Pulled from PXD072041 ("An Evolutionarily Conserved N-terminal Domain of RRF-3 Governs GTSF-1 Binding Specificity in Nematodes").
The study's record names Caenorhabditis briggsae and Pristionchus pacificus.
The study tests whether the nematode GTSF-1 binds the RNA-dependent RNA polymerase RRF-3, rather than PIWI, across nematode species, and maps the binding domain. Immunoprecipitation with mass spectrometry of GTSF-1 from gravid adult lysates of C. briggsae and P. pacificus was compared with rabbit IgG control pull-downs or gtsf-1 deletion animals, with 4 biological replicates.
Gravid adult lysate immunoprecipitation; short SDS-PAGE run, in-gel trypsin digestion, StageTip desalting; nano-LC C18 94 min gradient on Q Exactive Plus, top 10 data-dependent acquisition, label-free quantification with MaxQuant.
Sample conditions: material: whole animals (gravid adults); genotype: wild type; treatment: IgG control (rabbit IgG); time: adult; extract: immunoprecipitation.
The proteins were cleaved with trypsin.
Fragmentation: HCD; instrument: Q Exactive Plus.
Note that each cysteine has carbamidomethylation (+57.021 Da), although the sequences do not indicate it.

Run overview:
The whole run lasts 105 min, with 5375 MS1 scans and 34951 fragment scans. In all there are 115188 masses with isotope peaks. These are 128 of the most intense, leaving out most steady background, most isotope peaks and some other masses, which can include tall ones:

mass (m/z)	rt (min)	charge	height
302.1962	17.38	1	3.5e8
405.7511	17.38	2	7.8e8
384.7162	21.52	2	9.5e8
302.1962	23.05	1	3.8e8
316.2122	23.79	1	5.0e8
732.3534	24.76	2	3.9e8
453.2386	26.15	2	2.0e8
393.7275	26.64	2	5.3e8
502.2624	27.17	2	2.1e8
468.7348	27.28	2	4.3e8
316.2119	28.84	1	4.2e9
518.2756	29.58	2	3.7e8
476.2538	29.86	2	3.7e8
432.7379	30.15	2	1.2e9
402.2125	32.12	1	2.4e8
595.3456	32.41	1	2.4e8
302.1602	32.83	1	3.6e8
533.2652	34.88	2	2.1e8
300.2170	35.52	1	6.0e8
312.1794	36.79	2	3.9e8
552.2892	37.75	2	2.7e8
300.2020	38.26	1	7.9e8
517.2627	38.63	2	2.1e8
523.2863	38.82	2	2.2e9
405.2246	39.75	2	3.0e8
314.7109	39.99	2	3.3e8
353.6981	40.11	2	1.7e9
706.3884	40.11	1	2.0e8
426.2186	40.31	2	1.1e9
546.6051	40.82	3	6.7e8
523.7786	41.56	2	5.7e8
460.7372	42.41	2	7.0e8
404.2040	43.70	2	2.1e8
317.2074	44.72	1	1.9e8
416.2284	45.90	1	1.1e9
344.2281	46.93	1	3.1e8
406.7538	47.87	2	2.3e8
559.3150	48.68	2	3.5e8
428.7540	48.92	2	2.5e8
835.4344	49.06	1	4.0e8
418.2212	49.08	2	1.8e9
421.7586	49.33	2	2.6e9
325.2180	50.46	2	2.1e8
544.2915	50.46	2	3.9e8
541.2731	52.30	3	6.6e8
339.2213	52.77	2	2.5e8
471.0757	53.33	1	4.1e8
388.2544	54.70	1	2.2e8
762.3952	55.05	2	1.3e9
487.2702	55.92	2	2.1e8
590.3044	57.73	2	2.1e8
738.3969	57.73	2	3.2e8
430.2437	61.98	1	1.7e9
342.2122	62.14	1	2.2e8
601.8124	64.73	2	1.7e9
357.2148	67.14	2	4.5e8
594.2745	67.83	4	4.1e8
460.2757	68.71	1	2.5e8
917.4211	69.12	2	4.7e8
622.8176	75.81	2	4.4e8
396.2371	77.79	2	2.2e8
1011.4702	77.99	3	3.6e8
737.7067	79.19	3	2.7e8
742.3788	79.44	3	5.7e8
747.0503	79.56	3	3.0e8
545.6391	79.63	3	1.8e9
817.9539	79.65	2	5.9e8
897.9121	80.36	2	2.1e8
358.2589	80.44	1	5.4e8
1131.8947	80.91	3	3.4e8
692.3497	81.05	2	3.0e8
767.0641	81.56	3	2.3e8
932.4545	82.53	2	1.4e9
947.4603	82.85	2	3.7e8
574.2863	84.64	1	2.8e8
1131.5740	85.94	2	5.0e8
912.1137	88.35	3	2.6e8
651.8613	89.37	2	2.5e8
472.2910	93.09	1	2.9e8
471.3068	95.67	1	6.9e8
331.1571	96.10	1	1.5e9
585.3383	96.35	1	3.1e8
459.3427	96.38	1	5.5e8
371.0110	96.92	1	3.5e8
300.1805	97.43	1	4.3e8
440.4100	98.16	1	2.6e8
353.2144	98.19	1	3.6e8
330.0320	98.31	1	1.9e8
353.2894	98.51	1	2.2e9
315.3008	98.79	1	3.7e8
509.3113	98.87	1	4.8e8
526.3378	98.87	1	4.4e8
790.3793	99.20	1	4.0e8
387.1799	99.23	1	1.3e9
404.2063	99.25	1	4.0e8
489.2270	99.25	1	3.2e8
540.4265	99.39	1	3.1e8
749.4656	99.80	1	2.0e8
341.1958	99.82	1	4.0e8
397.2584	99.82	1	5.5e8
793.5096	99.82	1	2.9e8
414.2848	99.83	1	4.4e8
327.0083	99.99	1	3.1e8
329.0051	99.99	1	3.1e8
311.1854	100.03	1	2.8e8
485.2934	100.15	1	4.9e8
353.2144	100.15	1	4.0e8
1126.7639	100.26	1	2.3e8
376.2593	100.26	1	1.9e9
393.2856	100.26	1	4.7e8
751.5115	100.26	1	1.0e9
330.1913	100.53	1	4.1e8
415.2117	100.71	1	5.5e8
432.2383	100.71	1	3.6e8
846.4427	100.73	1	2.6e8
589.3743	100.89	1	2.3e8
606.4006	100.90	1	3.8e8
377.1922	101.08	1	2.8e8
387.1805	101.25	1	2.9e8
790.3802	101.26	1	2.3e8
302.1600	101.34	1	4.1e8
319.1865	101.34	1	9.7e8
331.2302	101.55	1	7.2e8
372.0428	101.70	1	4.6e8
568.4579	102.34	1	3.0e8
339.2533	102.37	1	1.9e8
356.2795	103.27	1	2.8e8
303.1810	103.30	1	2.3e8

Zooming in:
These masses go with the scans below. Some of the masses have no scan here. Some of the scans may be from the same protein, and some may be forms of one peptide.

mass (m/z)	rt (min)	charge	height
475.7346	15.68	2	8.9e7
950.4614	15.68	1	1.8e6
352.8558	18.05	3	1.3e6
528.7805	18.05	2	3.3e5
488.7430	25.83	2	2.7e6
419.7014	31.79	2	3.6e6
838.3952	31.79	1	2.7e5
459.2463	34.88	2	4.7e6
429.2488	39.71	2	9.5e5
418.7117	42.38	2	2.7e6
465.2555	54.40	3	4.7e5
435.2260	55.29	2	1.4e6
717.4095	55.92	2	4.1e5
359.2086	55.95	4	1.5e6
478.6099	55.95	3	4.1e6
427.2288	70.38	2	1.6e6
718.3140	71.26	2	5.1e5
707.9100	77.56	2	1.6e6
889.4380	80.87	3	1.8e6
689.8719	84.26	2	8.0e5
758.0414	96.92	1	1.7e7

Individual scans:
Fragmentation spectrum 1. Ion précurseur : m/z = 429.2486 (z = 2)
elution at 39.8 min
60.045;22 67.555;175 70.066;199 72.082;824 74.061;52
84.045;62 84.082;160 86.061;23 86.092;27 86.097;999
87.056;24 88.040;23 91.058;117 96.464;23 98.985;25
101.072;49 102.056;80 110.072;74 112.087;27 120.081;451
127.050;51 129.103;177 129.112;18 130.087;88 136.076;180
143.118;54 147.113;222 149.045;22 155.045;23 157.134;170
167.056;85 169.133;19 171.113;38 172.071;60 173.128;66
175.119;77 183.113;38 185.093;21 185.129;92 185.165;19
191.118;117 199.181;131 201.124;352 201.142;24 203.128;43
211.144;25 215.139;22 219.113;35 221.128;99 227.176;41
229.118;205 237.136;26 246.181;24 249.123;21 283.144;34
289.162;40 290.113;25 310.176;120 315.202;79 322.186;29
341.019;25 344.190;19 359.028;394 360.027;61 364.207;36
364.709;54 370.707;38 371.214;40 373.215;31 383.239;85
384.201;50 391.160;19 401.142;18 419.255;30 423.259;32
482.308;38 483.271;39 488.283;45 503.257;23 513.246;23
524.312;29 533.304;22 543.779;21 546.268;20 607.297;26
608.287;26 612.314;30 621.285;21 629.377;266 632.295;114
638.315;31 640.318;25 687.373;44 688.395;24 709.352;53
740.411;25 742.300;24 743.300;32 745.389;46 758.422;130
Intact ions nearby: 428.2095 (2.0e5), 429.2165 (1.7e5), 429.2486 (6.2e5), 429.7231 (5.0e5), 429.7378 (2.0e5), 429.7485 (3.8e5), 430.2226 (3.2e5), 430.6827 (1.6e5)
Assigned peaks: 72.08 is imm. V, 84.05 is imm. E-H2O, 84.08 is imm. K-NH3, 102.06 is imm. E, 110.07 is imm. H, 120.08 is imm. F, 129.10 is y1-H2O+, 130.09 is y1-NH3+, 147.11 is y1+, 201.12 is a2+, 229.12 is b2+, 246.18 is y2+, 370.71 is y6-H2O++, 383.24 is y3+, 384.20 is internal FVH, 482.31 is y4+, 483.27 is internal FVHV, 513.25 is internal EFVH, 612.31 is b5+, 629.38 is y5+, 740.41 is y6-H2O+, 758.42 is y6+
Peptide call: VEFVHVK
Match confidence: very high, 98%

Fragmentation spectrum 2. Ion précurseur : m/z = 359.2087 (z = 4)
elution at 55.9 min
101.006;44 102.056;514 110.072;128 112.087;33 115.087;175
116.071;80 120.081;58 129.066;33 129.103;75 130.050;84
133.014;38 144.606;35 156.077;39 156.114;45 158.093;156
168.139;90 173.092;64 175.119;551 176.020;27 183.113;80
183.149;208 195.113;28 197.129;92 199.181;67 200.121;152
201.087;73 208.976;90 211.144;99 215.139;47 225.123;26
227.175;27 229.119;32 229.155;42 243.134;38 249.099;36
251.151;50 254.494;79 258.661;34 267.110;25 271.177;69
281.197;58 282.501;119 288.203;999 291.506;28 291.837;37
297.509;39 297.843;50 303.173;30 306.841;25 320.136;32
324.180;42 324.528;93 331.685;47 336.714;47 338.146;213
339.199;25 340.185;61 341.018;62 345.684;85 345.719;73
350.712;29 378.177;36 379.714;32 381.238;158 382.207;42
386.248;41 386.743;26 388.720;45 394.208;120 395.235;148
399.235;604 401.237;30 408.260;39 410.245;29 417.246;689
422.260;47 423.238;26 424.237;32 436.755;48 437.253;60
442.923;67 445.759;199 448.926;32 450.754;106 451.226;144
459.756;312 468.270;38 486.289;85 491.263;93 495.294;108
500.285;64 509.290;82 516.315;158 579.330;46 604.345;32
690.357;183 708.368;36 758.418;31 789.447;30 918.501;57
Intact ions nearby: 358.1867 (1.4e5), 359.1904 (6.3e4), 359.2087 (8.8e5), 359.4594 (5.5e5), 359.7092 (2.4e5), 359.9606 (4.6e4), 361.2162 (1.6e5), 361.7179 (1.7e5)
Assigned peaks: 102.06 is imm. E, 110.07 is imm. H, 112.09 is imm. R-NH3, 144.61 is y2++, 158.09 is y1-NH3+, 173.09 is a2+, 175.12 is y1+, 183.15 is internal PL-CO, 200.12 is y3-H2O++, 201.09 is b2+, 211.14 is internal PL, 215.14 is internal LE-CO, 225.12 is internal LE-H2O, 229.12 is internal EV, 243.13 is internal LE, 249.10 is internal EH-H2O, 251.15 is internal HL, 258.66 is y4++, 267.11 is internal EH, 271.18 is y2-NH3+, 288.20 is y2+, 306.84 is b8+++, 320.14 is b3-H2O+, 338.15 is b3+, 340.19 is internal PLE, 395.24 is b7++, 399.24 is y3-H2O+, 417.25 is y3+, 423.24 is a4+, 450.75 is b8-H2O++, 451.23 is b4+, 459.76 is b8++, 500.29 is b9-H2O++, 509.29 is b9++, 516.32 is y4+, 579.33 is b5+, 918.50 is b8+
Peptide call: AEHLKPLEVELR
Match confidence: very high, 99%

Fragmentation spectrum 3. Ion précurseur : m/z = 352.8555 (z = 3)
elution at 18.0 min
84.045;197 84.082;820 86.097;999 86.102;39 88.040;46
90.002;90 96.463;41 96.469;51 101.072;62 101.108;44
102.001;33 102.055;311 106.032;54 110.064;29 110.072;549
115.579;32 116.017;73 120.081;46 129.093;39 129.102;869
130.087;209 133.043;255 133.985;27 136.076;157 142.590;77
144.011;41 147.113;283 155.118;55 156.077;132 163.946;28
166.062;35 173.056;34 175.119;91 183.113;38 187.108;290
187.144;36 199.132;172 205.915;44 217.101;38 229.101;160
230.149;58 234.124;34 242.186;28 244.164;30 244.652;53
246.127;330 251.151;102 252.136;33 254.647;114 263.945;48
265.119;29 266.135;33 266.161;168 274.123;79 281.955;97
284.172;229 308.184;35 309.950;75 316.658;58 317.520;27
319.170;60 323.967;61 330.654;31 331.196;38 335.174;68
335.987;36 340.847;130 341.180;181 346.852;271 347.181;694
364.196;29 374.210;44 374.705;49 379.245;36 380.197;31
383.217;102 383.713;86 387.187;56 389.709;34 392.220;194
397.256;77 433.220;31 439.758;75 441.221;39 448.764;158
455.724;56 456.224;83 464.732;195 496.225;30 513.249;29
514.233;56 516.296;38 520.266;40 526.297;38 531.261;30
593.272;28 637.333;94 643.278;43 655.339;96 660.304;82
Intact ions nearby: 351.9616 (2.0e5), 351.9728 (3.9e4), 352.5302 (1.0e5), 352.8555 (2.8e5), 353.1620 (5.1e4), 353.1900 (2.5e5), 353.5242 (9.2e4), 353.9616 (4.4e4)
Assigned peaks: 84.05 is imm. E-H2O, 84.08 is imm. K-NH3, 86.10 is imm. L/I, 101.11 is imm. K, 102.06 is imm. E, 110.07 is imm. H, 129.10 is y1-H2O+, 130.09 is y1-NH3+, 133.04 is a1+, 142.59 is y2++, 147.11 is y1+, 199.13 is y3++, 242.19 is internal LK, 246.13 is a2+, 251.15 is internal IH, 254.65 is y4-H2O++, 266.14 is b4++, 266.16 is y2-H2O+, 274.12 is b2+, 284.17 is y2+, 319.17 is y5-H2O++, 330.65 is b5++, 346.85 is prec-H2O+++, 347.18 is prec-NH3+++, 379.25 is y3-H2O+, 383.22 is y6-H2O++, 383.71 is y6-NH3++, 387.19 is internal KEE, 392.22 is y6++, 397.26 is y3+, 439.76 is y7-H2O++, 448.76 is y7++, 455.72 is b7++, 513.25 is b4-H2O+, 514.23 is b4-NH3+, 526.30 is y4+, 531.26 is b4+, 637.33 is y5-H2O+, 643.28 is b5-NH3+, 655.34 is y5+, 660.30 is b5+
Peptide call: CLKEEIHK
Match confidence: very high, 99%

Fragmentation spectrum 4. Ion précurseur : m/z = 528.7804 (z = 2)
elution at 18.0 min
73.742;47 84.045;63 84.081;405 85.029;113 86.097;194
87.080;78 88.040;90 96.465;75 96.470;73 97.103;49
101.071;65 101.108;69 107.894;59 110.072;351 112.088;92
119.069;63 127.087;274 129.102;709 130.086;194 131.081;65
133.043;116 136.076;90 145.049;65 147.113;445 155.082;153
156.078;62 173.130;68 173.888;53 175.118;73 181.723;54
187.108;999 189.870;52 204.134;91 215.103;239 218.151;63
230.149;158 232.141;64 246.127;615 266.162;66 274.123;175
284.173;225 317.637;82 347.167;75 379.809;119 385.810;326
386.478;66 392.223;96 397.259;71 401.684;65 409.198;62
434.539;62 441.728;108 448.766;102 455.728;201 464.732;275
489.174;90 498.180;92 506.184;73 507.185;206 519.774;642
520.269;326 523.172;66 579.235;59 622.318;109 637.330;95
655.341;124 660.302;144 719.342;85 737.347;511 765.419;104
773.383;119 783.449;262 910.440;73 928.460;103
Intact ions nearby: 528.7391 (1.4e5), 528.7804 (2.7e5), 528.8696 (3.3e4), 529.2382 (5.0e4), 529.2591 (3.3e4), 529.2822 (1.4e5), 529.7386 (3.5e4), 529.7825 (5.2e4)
Same neutral mass as scan 3, at another charge and at about the same time. The peaks in common include that scan's b5+, b7++, y1+, y2+, y3+, y5+, y6++ and y7++.
Assigned peaks: 84.05 is imm. E-H2O, 84.08 is imm. K-NH3, 86.10 is imm. L/I, 101.11 is imm. K, 110.07 is imm. H, 129.10 is y1-H2O+, 130.09 is y1-NH3+, 133.04 is a1+, 147.11 is y1+, 246.13 is a2+, 266.16 is y2-H2O+, 274.12 is b2+, 284.17 is y2+, 392.22 is y6++, 397.26 is y3+, 448.77 is y7++, 455.73 is b7++, 519.77 is prec-H2O++, 520.27 is prec-NH3++, 637.33 is y5-H2O+, 655.34 is y5+, 660.30 is b5+, 765.42 is y6-H2O+, 773.38 is b6+, 783.45 is y6+, 910.44 is b7+
Peptide call: CLKEEIHK
Match confidence: very high, 99%

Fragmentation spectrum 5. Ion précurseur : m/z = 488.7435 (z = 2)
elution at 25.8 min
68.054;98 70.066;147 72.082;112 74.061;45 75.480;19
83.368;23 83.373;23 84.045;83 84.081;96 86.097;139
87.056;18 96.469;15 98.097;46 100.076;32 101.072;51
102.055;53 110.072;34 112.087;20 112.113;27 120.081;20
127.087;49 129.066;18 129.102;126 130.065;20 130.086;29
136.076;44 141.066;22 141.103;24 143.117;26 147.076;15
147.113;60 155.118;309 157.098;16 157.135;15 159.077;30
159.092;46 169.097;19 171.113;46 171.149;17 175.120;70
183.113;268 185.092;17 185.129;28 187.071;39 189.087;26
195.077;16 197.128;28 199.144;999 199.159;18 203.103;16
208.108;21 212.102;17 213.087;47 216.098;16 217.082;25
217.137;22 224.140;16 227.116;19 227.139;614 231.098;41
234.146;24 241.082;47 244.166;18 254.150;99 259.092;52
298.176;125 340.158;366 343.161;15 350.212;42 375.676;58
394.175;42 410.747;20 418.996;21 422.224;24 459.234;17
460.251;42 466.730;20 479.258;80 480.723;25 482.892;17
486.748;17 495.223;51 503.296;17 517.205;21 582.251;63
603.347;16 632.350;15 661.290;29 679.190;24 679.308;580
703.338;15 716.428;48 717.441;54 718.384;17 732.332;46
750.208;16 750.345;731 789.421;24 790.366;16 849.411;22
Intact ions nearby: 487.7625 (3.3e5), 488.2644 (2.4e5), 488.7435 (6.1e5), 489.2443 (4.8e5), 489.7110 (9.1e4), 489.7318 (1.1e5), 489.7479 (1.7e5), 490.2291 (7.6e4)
Assigned peaks: no ion series assigned
Peptide call: unassigned

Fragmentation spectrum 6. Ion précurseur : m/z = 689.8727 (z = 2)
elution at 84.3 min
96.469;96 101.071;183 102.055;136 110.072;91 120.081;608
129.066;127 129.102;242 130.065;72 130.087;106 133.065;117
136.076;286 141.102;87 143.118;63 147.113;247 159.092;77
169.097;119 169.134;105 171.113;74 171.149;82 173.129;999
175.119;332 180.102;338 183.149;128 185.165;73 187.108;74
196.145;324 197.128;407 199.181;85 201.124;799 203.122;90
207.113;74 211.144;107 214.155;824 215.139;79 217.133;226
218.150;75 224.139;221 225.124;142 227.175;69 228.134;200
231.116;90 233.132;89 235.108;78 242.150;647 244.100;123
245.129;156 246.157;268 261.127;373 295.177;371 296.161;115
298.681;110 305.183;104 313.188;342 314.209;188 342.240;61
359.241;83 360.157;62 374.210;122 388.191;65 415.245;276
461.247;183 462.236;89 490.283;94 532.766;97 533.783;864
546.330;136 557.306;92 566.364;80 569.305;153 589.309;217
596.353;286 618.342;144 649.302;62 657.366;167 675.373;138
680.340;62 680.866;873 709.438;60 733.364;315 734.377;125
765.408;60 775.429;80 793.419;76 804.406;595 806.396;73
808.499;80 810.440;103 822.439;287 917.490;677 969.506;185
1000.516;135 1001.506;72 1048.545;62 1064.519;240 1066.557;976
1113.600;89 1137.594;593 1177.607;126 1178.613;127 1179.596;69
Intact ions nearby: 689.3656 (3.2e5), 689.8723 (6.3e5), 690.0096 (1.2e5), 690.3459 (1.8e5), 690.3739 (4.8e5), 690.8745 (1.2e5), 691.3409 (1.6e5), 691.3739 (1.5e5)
Assigned peaks: 101.07 is imm. Q, 173.13 is a2+, 175.12 is y1+, 201.12 is b2+, 246.16 is y2+, 314.21 is b3+, 359.24 is y3+, 374.21 is internal LM(ox)L, 461.25 is b4+, 490.28 is y4+, 532.77 is y9++, 557.31 is y10-CH4SO++, 589.31 is y10++, 618.34 is y5+, 657.37 is prec-CH4SO++, 733.36 is y6+, 804.41 is y7+, 917.49 is y8+, 1064.52 is y9+, 1177.61 is y10+, 1178.61 is y10+ isotope
Peptide call: TVLM(ox)LADQMIAR with an M+1 precursor
Match confidence: high, 90%

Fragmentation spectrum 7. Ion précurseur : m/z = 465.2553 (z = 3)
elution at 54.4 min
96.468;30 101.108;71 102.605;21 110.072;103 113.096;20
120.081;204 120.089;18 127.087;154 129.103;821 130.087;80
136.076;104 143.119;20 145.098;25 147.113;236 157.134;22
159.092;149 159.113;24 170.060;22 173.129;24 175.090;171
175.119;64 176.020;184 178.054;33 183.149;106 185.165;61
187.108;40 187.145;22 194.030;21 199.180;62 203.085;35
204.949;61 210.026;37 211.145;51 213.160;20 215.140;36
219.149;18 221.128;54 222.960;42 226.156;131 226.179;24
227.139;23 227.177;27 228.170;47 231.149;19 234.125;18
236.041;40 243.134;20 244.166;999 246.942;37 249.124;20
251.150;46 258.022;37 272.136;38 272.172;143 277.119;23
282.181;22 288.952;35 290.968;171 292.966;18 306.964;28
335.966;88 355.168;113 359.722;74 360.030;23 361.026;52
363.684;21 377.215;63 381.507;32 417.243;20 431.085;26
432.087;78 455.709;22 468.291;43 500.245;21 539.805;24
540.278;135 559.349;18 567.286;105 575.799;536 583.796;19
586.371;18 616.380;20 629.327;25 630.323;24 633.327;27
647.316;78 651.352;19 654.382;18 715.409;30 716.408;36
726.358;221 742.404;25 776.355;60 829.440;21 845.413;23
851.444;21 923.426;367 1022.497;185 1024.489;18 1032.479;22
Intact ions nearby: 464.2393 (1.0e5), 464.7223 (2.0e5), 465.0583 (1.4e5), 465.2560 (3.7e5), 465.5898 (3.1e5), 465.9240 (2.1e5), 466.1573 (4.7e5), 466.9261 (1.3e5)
Assigned peaks: 101.11 is a1+, 120.08 is imm. F, 129.10 is y1-H2O+, 130.09 is y1-NH3+, 147.11 is y1+, 211.15 is b2-NH3+, 226.16 is y2-H2O+, 227.14 is y2-NH3+, 228.17 is b2+, 244.17 is y2+, 500.25 is internal IDRD, 567.29 is b9-NH3++, 575.80 is b9++, 583.80 is y9++, 630.32 is y5+, 633.33 is y10++, 651.35 is b5+
Peptide call: KVFEFIDRDPK
Match confidence: moderate, 80%

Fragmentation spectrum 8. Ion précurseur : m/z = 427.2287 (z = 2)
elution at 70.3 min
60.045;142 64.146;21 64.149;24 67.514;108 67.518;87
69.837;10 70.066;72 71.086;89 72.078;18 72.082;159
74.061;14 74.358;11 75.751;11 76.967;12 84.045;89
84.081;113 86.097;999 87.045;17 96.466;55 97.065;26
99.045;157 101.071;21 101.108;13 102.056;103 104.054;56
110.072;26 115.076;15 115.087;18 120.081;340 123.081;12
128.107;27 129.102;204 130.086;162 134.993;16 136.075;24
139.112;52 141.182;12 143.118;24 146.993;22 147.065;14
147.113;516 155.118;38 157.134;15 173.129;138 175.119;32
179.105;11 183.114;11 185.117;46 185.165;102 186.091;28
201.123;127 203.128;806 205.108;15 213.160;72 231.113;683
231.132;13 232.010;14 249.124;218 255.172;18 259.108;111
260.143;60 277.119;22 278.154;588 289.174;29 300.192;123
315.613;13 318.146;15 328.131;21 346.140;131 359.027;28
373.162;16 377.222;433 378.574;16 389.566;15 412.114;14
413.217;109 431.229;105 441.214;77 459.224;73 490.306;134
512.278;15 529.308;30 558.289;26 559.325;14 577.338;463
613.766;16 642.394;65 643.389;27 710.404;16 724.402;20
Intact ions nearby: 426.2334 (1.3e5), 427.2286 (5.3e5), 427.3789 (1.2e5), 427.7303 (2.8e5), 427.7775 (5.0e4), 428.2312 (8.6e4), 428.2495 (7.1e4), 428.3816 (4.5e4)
Assigned peaks: 60.05 is imm. S, 72.08 is imm. V, 84.05 is imm. E-H2O, 84.08 is imm. K-NH3, 86.10 is imm. L/I, 101.11 is imm. K, 102.06 is a1+, 104.05 is imm. M, 120.08 is imm. F, 129.10 is y1-H2O+, 130.09 is y1-NH3+, 147.11 is y1+, 173.13 is internal SL-CO, 183.11 is internal SL-H2O, 185.17 is internal LV-CO, 201.12 is internal SL, 213.16 is internal LV, 249.12 is a2+, 259.11 is b2-H2O+, 260.14 is y2-H2O+, 277.12 is b2+, 278.15 is y2+, 289.17 is y5++, 300.19 is internal SLV, 346.14 is b3-H2O+, 377.22 is y3+, 431.23 is internal SLVM, 459.22 is b4-H2O+, 490.31 is y4+, 558.29 is b5-H2O+, 559.33 is y5-H2O+, 577.34 is y5+, 724.40 is y6+
Peptide call: EFSLVMK
Match confidence: high, 95%

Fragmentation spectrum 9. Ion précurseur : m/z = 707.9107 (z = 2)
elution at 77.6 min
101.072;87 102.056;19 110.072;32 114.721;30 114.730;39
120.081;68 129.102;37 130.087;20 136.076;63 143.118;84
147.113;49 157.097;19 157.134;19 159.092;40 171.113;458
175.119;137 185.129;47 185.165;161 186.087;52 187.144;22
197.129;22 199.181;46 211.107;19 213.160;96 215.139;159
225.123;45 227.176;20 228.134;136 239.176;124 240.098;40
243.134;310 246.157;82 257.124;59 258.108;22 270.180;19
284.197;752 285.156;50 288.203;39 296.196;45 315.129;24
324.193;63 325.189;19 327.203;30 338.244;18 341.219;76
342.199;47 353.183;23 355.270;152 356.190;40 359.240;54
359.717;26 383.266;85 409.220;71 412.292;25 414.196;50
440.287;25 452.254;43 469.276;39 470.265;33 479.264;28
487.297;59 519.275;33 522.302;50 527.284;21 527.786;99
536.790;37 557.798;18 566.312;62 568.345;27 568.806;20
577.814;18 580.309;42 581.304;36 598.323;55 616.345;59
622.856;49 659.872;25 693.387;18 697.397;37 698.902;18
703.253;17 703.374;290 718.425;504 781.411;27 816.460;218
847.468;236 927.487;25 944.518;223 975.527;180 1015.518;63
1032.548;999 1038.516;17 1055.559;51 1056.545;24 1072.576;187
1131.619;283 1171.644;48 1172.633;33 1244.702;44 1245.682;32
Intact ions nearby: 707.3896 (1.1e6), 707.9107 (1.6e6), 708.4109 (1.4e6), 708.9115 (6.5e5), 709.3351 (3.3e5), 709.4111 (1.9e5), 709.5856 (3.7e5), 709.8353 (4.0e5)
Assigned peaks: 101.07 is imm. Q, 102.06 is imm. E, 129.10 is internal VG-CO, 136.08 is imm. Y, 143.12 is a2+, 157.10 is internal VG, 157.13 is internal AL-CO, 171.11 is b2+, 175.12 is y1+, 185.13 is internal AL, 185.17 is internal LV-CO, 186.09 is internal GQ, 197.13 is internal PV, 213.16 is internal LV, 240.10 is internal QE-H2O, 246.16 is y2+, 258.11 is internal QE, 270.18 is internal LVG, 284.20 is b3+, 285.16 is internal VGQ, 315.13 is internal GQE, 341.22 is internal ALVG, 355.27 is a4+, 359.72 is y6++, 383.27 is b4+, 409.22 is y3+, 412.29 is a5+, 414.20 is internal VGQE, 440.29 is b5+, 479.26 is y8-H2O++, 522.30 is y4+, 557.80 is y10-NH3++, 566.31 is y10++, 568.35 is b6+, 622.86 is y11++, 698.90 is prec-H2O++, 718.43 is y6+, 847.47 is y7+, 975.53 is y8+, 1015.52 is y9-NH3+, 1032.55 is y9+, 1131.62 is y10+, 1244.70 is y11+
Peptide call: VALVGQEPVLYAR
Match confidence: very high, 99%

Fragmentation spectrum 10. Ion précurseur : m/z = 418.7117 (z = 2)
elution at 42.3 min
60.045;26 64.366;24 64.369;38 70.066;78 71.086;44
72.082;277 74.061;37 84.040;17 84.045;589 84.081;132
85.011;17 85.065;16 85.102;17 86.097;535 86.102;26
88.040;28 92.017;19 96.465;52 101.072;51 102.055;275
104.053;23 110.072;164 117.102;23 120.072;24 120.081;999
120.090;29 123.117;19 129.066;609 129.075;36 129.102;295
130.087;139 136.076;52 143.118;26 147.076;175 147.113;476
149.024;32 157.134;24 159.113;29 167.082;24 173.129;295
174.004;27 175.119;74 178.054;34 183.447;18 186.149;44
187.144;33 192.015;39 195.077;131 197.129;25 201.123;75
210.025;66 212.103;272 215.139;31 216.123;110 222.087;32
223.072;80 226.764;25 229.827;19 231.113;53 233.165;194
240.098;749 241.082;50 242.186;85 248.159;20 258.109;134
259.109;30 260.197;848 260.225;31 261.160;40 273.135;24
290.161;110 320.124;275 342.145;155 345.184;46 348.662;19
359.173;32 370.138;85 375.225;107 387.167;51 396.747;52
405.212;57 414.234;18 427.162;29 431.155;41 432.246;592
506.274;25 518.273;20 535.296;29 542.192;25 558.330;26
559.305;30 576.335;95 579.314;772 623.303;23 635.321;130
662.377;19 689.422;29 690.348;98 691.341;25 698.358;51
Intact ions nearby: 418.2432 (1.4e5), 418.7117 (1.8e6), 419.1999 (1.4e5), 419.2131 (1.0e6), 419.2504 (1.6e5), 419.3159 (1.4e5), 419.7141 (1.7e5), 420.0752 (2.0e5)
Assigned peaks: 84.05 is imm. E-H2O, 84.08 is imm. K-NH3, 86.10 is imm. L/I, 88.04 is imm. D, 101.07 is imm. Q, 102.06 is a1+, 120.08 is imm. F, 129.10 is y1-H2O+, 130.09 is y1-NH3+, 147.11 is y1+, 240.10 is b2-H2O+, 241.08 is b2-NH3+, 242.19 is y2-H2O+, 258.11 is b2+, 260.20 is y2+, 290.16 is y5++, 320.12 is internal FGD, 345.18 is y6-H2O++, 375.23 is y3+, 387.17 is b3-H2O+, 414.23 is y4-H2O+, 432.25 is y4+, 579.31 is y5+, 690.35 is y6-NH3+
Peptide call: EQFGDLK
Match confidence: moderate, 80%

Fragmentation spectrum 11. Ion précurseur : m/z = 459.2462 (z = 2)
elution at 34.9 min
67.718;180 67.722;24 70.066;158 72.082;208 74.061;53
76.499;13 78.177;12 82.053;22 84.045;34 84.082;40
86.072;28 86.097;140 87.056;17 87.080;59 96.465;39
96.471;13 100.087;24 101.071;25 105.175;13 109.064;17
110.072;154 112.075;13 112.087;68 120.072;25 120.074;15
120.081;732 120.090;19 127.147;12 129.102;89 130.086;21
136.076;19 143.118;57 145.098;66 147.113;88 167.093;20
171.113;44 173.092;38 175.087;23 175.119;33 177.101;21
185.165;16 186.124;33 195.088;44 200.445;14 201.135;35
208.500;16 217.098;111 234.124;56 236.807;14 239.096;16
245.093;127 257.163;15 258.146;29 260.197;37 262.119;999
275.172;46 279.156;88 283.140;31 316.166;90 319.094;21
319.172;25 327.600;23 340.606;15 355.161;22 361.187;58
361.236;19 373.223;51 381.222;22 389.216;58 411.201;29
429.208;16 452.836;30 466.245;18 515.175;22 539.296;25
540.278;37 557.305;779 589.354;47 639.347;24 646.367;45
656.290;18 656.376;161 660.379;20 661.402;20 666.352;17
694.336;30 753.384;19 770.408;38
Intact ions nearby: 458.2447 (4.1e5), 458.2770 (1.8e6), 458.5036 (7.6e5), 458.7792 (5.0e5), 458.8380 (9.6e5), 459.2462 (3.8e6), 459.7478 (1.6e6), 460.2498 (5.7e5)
Assigned peaks: 70.07 is imm. P, 72.08 is imm. V, 84.05 is imm. Q-NH3, 84.08 is imm. K-NH3, 87.06 is imm. N, 101.07 is imm. Q, 120.08 is imm. F, 129.10 is y1-H2O+, 130.09 is y1-NH3+, 147.11 is y1+, 234.12 is a2+, 245.09 is b2-NH3+, 257.16 is y2-H2O+, 258.15 is y2-NH3+, 262.12 is b2+, 275.17 is y2+, 279.16 is y5++, 283.14 is internal PAN, 361.19 is b3+, 389.22 is y3+, 411.20 is internal PANQ, 540.28 is y5-NH3+, 557.31 is y5+, 639.35 is y6-NH3+, 656.38 is y6+, 753.38 is y7-NH3+
Peptide call: FNVPANQK
Match confidence: very high, 99%

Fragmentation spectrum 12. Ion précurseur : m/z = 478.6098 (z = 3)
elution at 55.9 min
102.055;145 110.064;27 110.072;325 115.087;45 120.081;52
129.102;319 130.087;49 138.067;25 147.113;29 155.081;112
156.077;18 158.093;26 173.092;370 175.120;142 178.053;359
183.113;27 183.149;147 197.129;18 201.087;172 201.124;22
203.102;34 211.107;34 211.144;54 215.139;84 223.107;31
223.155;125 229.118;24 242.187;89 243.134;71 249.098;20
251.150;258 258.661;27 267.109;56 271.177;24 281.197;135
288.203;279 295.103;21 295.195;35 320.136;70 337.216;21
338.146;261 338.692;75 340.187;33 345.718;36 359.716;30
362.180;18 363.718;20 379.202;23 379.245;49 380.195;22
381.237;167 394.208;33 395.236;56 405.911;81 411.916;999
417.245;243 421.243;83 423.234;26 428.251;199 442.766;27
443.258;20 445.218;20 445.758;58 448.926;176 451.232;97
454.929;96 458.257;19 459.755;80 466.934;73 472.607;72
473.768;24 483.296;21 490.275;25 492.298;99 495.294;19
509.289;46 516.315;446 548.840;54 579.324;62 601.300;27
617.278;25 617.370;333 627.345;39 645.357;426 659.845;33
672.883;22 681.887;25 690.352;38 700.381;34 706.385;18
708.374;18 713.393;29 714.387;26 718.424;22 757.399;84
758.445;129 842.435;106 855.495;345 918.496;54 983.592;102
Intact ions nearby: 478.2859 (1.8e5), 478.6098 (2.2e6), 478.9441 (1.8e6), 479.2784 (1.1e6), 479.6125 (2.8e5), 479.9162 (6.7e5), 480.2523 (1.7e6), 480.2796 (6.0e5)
The same neutral mass as scan 2, in a different charge state and at about the same time. Shared peaks include scan 2's b8+, b8++, b9++, y1+, y2+, y3+, y4+ and y4++.
Assigned peaks: 102.06 is imm. E, 110.07 is imm. H, 158.09 is y1-NH3+, 173.09 is a2+, 175.12 is y1+, 183.15 is internal PL-CO, 201.09 is b2+, 201.12 is internal EV-CO, 211.11 is internal EV-H2O, 211.14 is internal PL, 215.14 is internal LE-CO, 223.16 is internal HL-CO, 229.12 is internal EV, 242.19 is internal LK, 243.13 is internal LE, 249.10 is internal EH-H2O, 251.15 is internal HL, 258.66 is y4++, 267.11 is internal EH, 271.18 is y2-NH3+, 288.20 is y2+, 320.14 is b3-H2O+, 338.15 is b3+, 338.69 is b6++, 340.19 is internal PLE, 362.18 is internal EHL-H2O, 379.25 is internal HLK, 380.20 is internal EHL, 395.24 is b7++, 411.92 is y10+++, 417.25 is y3+, 423.23 is a4+, 428.25 is y7++, 451.23 is b4+, 454.93 is y11+++, 459.76 is b8++, 472.61 is prec-H2O+++, 483.30 is y8-H2O++, 492.30 is y8++, 509.29 is b9++, 516.32 is y4+, 548.84 is y9++, 579.32 is b5+, 617.37 is y10++, 627.35 is y5-H2O+, 645.36 is y5+, 672.88 is y11-H2O++, 681.89 is y11++, 758.45 is y6+, 855.50 is y7+, 918.50 is b8+, 983.59 is y8+
Peptide call: AEHLKPLEVELR
Match confidence: very high, 99%

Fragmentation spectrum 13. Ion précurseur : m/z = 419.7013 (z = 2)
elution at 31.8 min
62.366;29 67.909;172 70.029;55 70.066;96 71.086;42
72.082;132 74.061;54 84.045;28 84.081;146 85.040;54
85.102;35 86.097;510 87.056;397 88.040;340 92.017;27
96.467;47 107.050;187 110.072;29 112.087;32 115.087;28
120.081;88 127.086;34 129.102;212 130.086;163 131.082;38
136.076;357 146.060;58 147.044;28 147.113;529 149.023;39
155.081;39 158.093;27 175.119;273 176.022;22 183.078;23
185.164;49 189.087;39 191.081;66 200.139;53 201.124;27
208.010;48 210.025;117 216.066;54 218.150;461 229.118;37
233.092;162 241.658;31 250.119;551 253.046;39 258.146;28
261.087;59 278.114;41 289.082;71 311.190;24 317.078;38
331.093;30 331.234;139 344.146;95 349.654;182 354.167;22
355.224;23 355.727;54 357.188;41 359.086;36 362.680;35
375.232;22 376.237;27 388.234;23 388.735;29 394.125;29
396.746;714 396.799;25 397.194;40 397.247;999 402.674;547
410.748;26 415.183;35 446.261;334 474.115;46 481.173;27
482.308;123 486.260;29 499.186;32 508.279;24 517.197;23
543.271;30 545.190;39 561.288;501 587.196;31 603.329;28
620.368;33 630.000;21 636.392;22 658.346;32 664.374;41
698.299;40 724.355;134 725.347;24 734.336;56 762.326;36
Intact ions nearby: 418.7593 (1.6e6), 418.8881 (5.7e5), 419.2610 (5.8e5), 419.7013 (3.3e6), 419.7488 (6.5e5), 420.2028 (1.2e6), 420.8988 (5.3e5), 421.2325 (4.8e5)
Assigned peaks: 84.08 is imm. K-NH3, 86.10 is imm. L/I, 87.06 is a1+, 88.04 is imm. D, 129.10 is y1-H2O+, 130.09 is y1-NH3+, 136.08 is imm. Y, 147.11 is y1+, 200.14 is y2-H2O+, 201.12 is y2-NH3+, 218.15 is y2+, 250.12 is a2+, 261.09 is b2-NH3+, 278.11 is b2+, 331.23 is y3+, 344.15 is internal DDI, 354.17 is y6-NH3++, 362.68 is y6++, 394.13 is internal YDD, 415.18 is internal DDIA, 446.26 is y4+, 561.29 is y5+, 724.36 is y6+
Peptide call: NYDDIAK
Match confidence: very high, 99%

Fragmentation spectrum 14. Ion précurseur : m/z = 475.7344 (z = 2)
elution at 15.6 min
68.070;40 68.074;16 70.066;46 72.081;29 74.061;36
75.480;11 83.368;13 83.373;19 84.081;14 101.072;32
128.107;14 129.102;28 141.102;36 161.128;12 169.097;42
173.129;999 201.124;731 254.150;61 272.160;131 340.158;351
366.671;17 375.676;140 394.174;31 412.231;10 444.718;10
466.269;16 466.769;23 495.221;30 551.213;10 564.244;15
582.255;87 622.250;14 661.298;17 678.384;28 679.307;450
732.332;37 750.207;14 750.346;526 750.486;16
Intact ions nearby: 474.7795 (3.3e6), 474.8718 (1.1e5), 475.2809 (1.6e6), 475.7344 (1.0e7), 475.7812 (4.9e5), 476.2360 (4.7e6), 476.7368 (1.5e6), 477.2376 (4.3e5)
Assigned peaks: 70.07 is imm. P, 72.08 is imm. V, 74.06 is a1+, 84.08 is imm. K-NH3, 129.10 is y1-H2O+, 141.10 is internal AP-CO, 169.10 is internal AP, 173.13 is a2+, 201.12 is b2+, 254.15 is b3-H2O+, 272.16 is b3+, 340.16 is y6++, 366.67 is y7-H2O++, 375.68 is y7++, 394.17 is y3+, 495.22 is y4+, 564.24 is y5-H2O+, 582.26 is y5+, 661.30 is y6-H2O+, 679.31 is y6+, 732.33 is y7-H2O+, 750.35 is y7+
Peptide call: TVAPSTCSK
Match confidence: high, 85%

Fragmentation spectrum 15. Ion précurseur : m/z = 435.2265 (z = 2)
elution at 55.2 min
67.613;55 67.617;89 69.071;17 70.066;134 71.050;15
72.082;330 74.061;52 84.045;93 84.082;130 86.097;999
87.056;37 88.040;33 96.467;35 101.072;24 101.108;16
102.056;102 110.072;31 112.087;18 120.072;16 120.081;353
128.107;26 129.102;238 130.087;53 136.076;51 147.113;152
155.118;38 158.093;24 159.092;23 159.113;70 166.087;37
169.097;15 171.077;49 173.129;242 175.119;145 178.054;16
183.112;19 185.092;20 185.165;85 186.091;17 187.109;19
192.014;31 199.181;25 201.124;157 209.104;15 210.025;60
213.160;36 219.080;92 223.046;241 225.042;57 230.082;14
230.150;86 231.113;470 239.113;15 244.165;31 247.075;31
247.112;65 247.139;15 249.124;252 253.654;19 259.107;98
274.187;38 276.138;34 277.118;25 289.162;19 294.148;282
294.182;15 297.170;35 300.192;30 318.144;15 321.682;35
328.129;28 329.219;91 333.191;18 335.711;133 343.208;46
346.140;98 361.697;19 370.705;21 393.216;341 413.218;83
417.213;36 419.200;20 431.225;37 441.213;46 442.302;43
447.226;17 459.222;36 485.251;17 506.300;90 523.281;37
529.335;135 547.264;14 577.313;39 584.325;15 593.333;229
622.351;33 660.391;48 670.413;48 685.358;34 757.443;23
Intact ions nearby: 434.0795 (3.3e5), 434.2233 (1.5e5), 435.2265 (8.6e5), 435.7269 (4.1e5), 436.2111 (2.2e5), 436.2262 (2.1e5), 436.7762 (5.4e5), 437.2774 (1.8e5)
Against scan 8, the neutral mass is about 16.00 Da heavier. The peaks in common include scan 8's b2+ and y1+. Moved by the same mass, divided by the ion's charge: that scan's y2+ to 294.15, y3+ to 393.22, y4+ to 506.30, y5+ to 593.33, y5++ to 297.17.
Assigned peaks: 72.08 is imm. V, 84.05 is imm. E-H2O, 84.08 is imm. K-NH3, 86.10 is imm. L/I, 101.11 is imm. K, 102.06 is a1+, 120.08 is imm. F, 129.10 is y1-H2O+, 130.09 is y1-NH3+, 147.11 is y1+, 173.13 is internal SL-CO, 183.11 is internal SL-H2O, 185.17 is internal LV-CO, 201.12 is internal SL, 213.16 is internal LV, 230.15 is y2-CH4SO+, 247.11 is internal VM(ox), 249.12 is a2+, 253.65 is y4++, 259.11 is b2-H2O+, 276.14 is y2-H2O+, 277.12 is b2+, 294.15 is y2+, 297.17 is y5++, 300.19 is internal SLV, 329.22 is y3-CH4SO+, 346.14 is b3-H2O+, 361.70 is y6-H2O++, 370.71 is y6++, 393.22 is y3+, 442.30 is y4-CH4SO+, 447.23 is internal SLVM(ox), 459.22 is b4-H2O+, 506.30 is y4+, 529.34 is y5-CH4SO+, 593.33 is y5+
Peptide call: EFSLVM(ox)K
Match confidence: high, 95%

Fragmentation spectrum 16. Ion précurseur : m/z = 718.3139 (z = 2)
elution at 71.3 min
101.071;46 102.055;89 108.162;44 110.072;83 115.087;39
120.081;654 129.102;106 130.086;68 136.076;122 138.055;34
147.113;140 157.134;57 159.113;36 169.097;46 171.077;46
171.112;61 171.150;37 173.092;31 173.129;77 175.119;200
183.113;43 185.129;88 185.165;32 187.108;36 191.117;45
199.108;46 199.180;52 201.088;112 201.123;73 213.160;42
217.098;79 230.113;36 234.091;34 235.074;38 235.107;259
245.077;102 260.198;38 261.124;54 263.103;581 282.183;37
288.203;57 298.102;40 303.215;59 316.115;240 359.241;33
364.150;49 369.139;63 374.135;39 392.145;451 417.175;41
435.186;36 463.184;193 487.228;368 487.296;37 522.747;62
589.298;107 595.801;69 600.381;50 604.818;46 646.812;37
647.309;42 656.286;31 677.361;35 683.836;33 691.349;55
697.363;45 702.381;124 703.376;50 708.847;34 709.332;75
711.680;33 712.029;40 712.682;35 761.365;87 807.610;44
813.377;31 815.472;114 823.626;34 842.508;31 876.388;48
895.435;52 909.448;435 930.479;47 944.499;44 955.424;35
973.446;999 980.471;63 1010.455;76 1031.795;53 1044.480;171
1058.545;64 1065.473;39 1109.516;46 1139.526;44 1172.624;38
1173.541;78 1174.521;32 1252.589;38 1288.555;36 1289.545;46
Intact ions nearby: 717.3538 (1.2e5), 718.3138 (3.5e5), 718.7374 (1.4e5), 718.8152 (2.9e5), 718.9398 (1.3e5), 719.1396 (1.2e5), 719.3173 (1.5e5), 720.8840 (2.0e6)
Assigned peaks: 102.06 is imm. E, 120.08 is imm. F, 136.08 is imm. Y, 169.10 is internal AP, 173.09 is internal EA-CO, 175.12 is y1+, 201.09 is internal EA, 235.11 is a2+, 245.08 is internal DE, 263.10 is b2+, 288.20 is y2+, 298.10 is internal DEA-H2O, 316.12 is internal DEA, 364.15 is a3+, 374.14 is b3-H2O+, 392.15 is b3+, 435.19 is a4+, 463.18 is b4+, 487.23 is y7++, 522.75 is y8++, 697.36 is y5-CH4SO+, 761.37 is y5+, 876.39 is y6+, 909.45 is y7-CH4SO+, 955.42 is y7-H2O+, 973.45 is y7+, 1044.48 is y8+, 1288.56 is y10+
Peptide call: FDEAPDYM(ox)YLR
Match confidence: very high, 99%

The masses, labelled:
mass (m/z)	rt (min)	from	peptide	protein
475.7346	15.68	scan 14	TVAPSTCSK	-
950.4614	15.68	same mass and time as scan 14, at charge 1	TVAPSTCSK	-
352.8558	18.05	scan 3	CLKEEIHK	GOLD domain-containing protein (A0A454XX83)
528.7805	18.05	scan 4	CLKEEIHK	GOLD domain-containing protein (A0A454XX83)
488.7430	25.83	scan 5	no label	-
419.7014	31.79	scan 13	NYDDIAK	GOLD domain-containing protein (A0A454XX83)
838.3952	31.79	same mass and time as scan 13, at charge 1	NYDDIAK	GOLD domain-containing protein (A0A454XX83)
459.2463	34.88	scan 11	FNVPANQK	GOLD domain-containing protein (A0A454XX83)
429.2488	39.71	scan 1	VEFVHVK	Casein kinase I isoform alpha (A0A454XLW7)
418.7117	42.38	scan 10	EQFGDLK (uncertain)	GOLD domain-containing protein (A0A454XX83), if the peptide is right
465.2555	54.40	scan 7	KVFEFIDRDPK (uncertain)	ABC-type antigen peptide transporter (A0A2A6BUZ1), if the peptide is right
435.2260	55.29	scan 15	EFSLVM(ox)K	GOLD domain-containing protein (A0A454XX83)
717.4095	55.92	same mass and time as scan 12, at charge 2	AEHLKPLEVELR	GOLD domain-containing protein (A0A454XX83)
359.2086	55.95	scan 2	AEHLKPLEVELR	GOLD domain-containing protein (A0A454XX83)
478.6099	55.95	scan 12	AEHLKPLEVELR	GOLD domain-containing protein (A0A454XX83)
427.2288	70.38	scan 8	EFSLVMK	GOLD domain-containing protein (A0A454XX83)
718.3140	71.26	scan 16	FDEAPDYM(ox)YLR	Casein kinase I isoform alpha (A0A454XLW7)
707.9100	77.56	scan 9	VALVGQEPVLYAR	ABC-type antigen peptide transporter (A0A2A6BUZ1)
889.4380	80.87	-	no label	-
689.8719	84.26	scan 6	TVLM(ox)LADQMIAR with an M+1 precursor	Casein kinase I isoform alpha (A0A454XLW7)
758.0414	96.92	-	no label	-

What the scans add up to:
- Scans 1, 6 and 16: 3 peptides of Casein kinase I isoform alpha (WBGene00115054, A0A454XLW7, Pristionchus pacificus). These scans cover residues 111-129 and 267-277 of its 337 residues.
- Scans 2, 3, 4, 8, 11, 12, 13 and 15: 5 peptides of GOLD domain-containing protein (WBGene00272917, A0A454XX83, Pristionchus pacificus). These scans cover residues 23-30, 32-39, 109-115 and 122-140 of its 207 residues. Scan 10 may belong here too.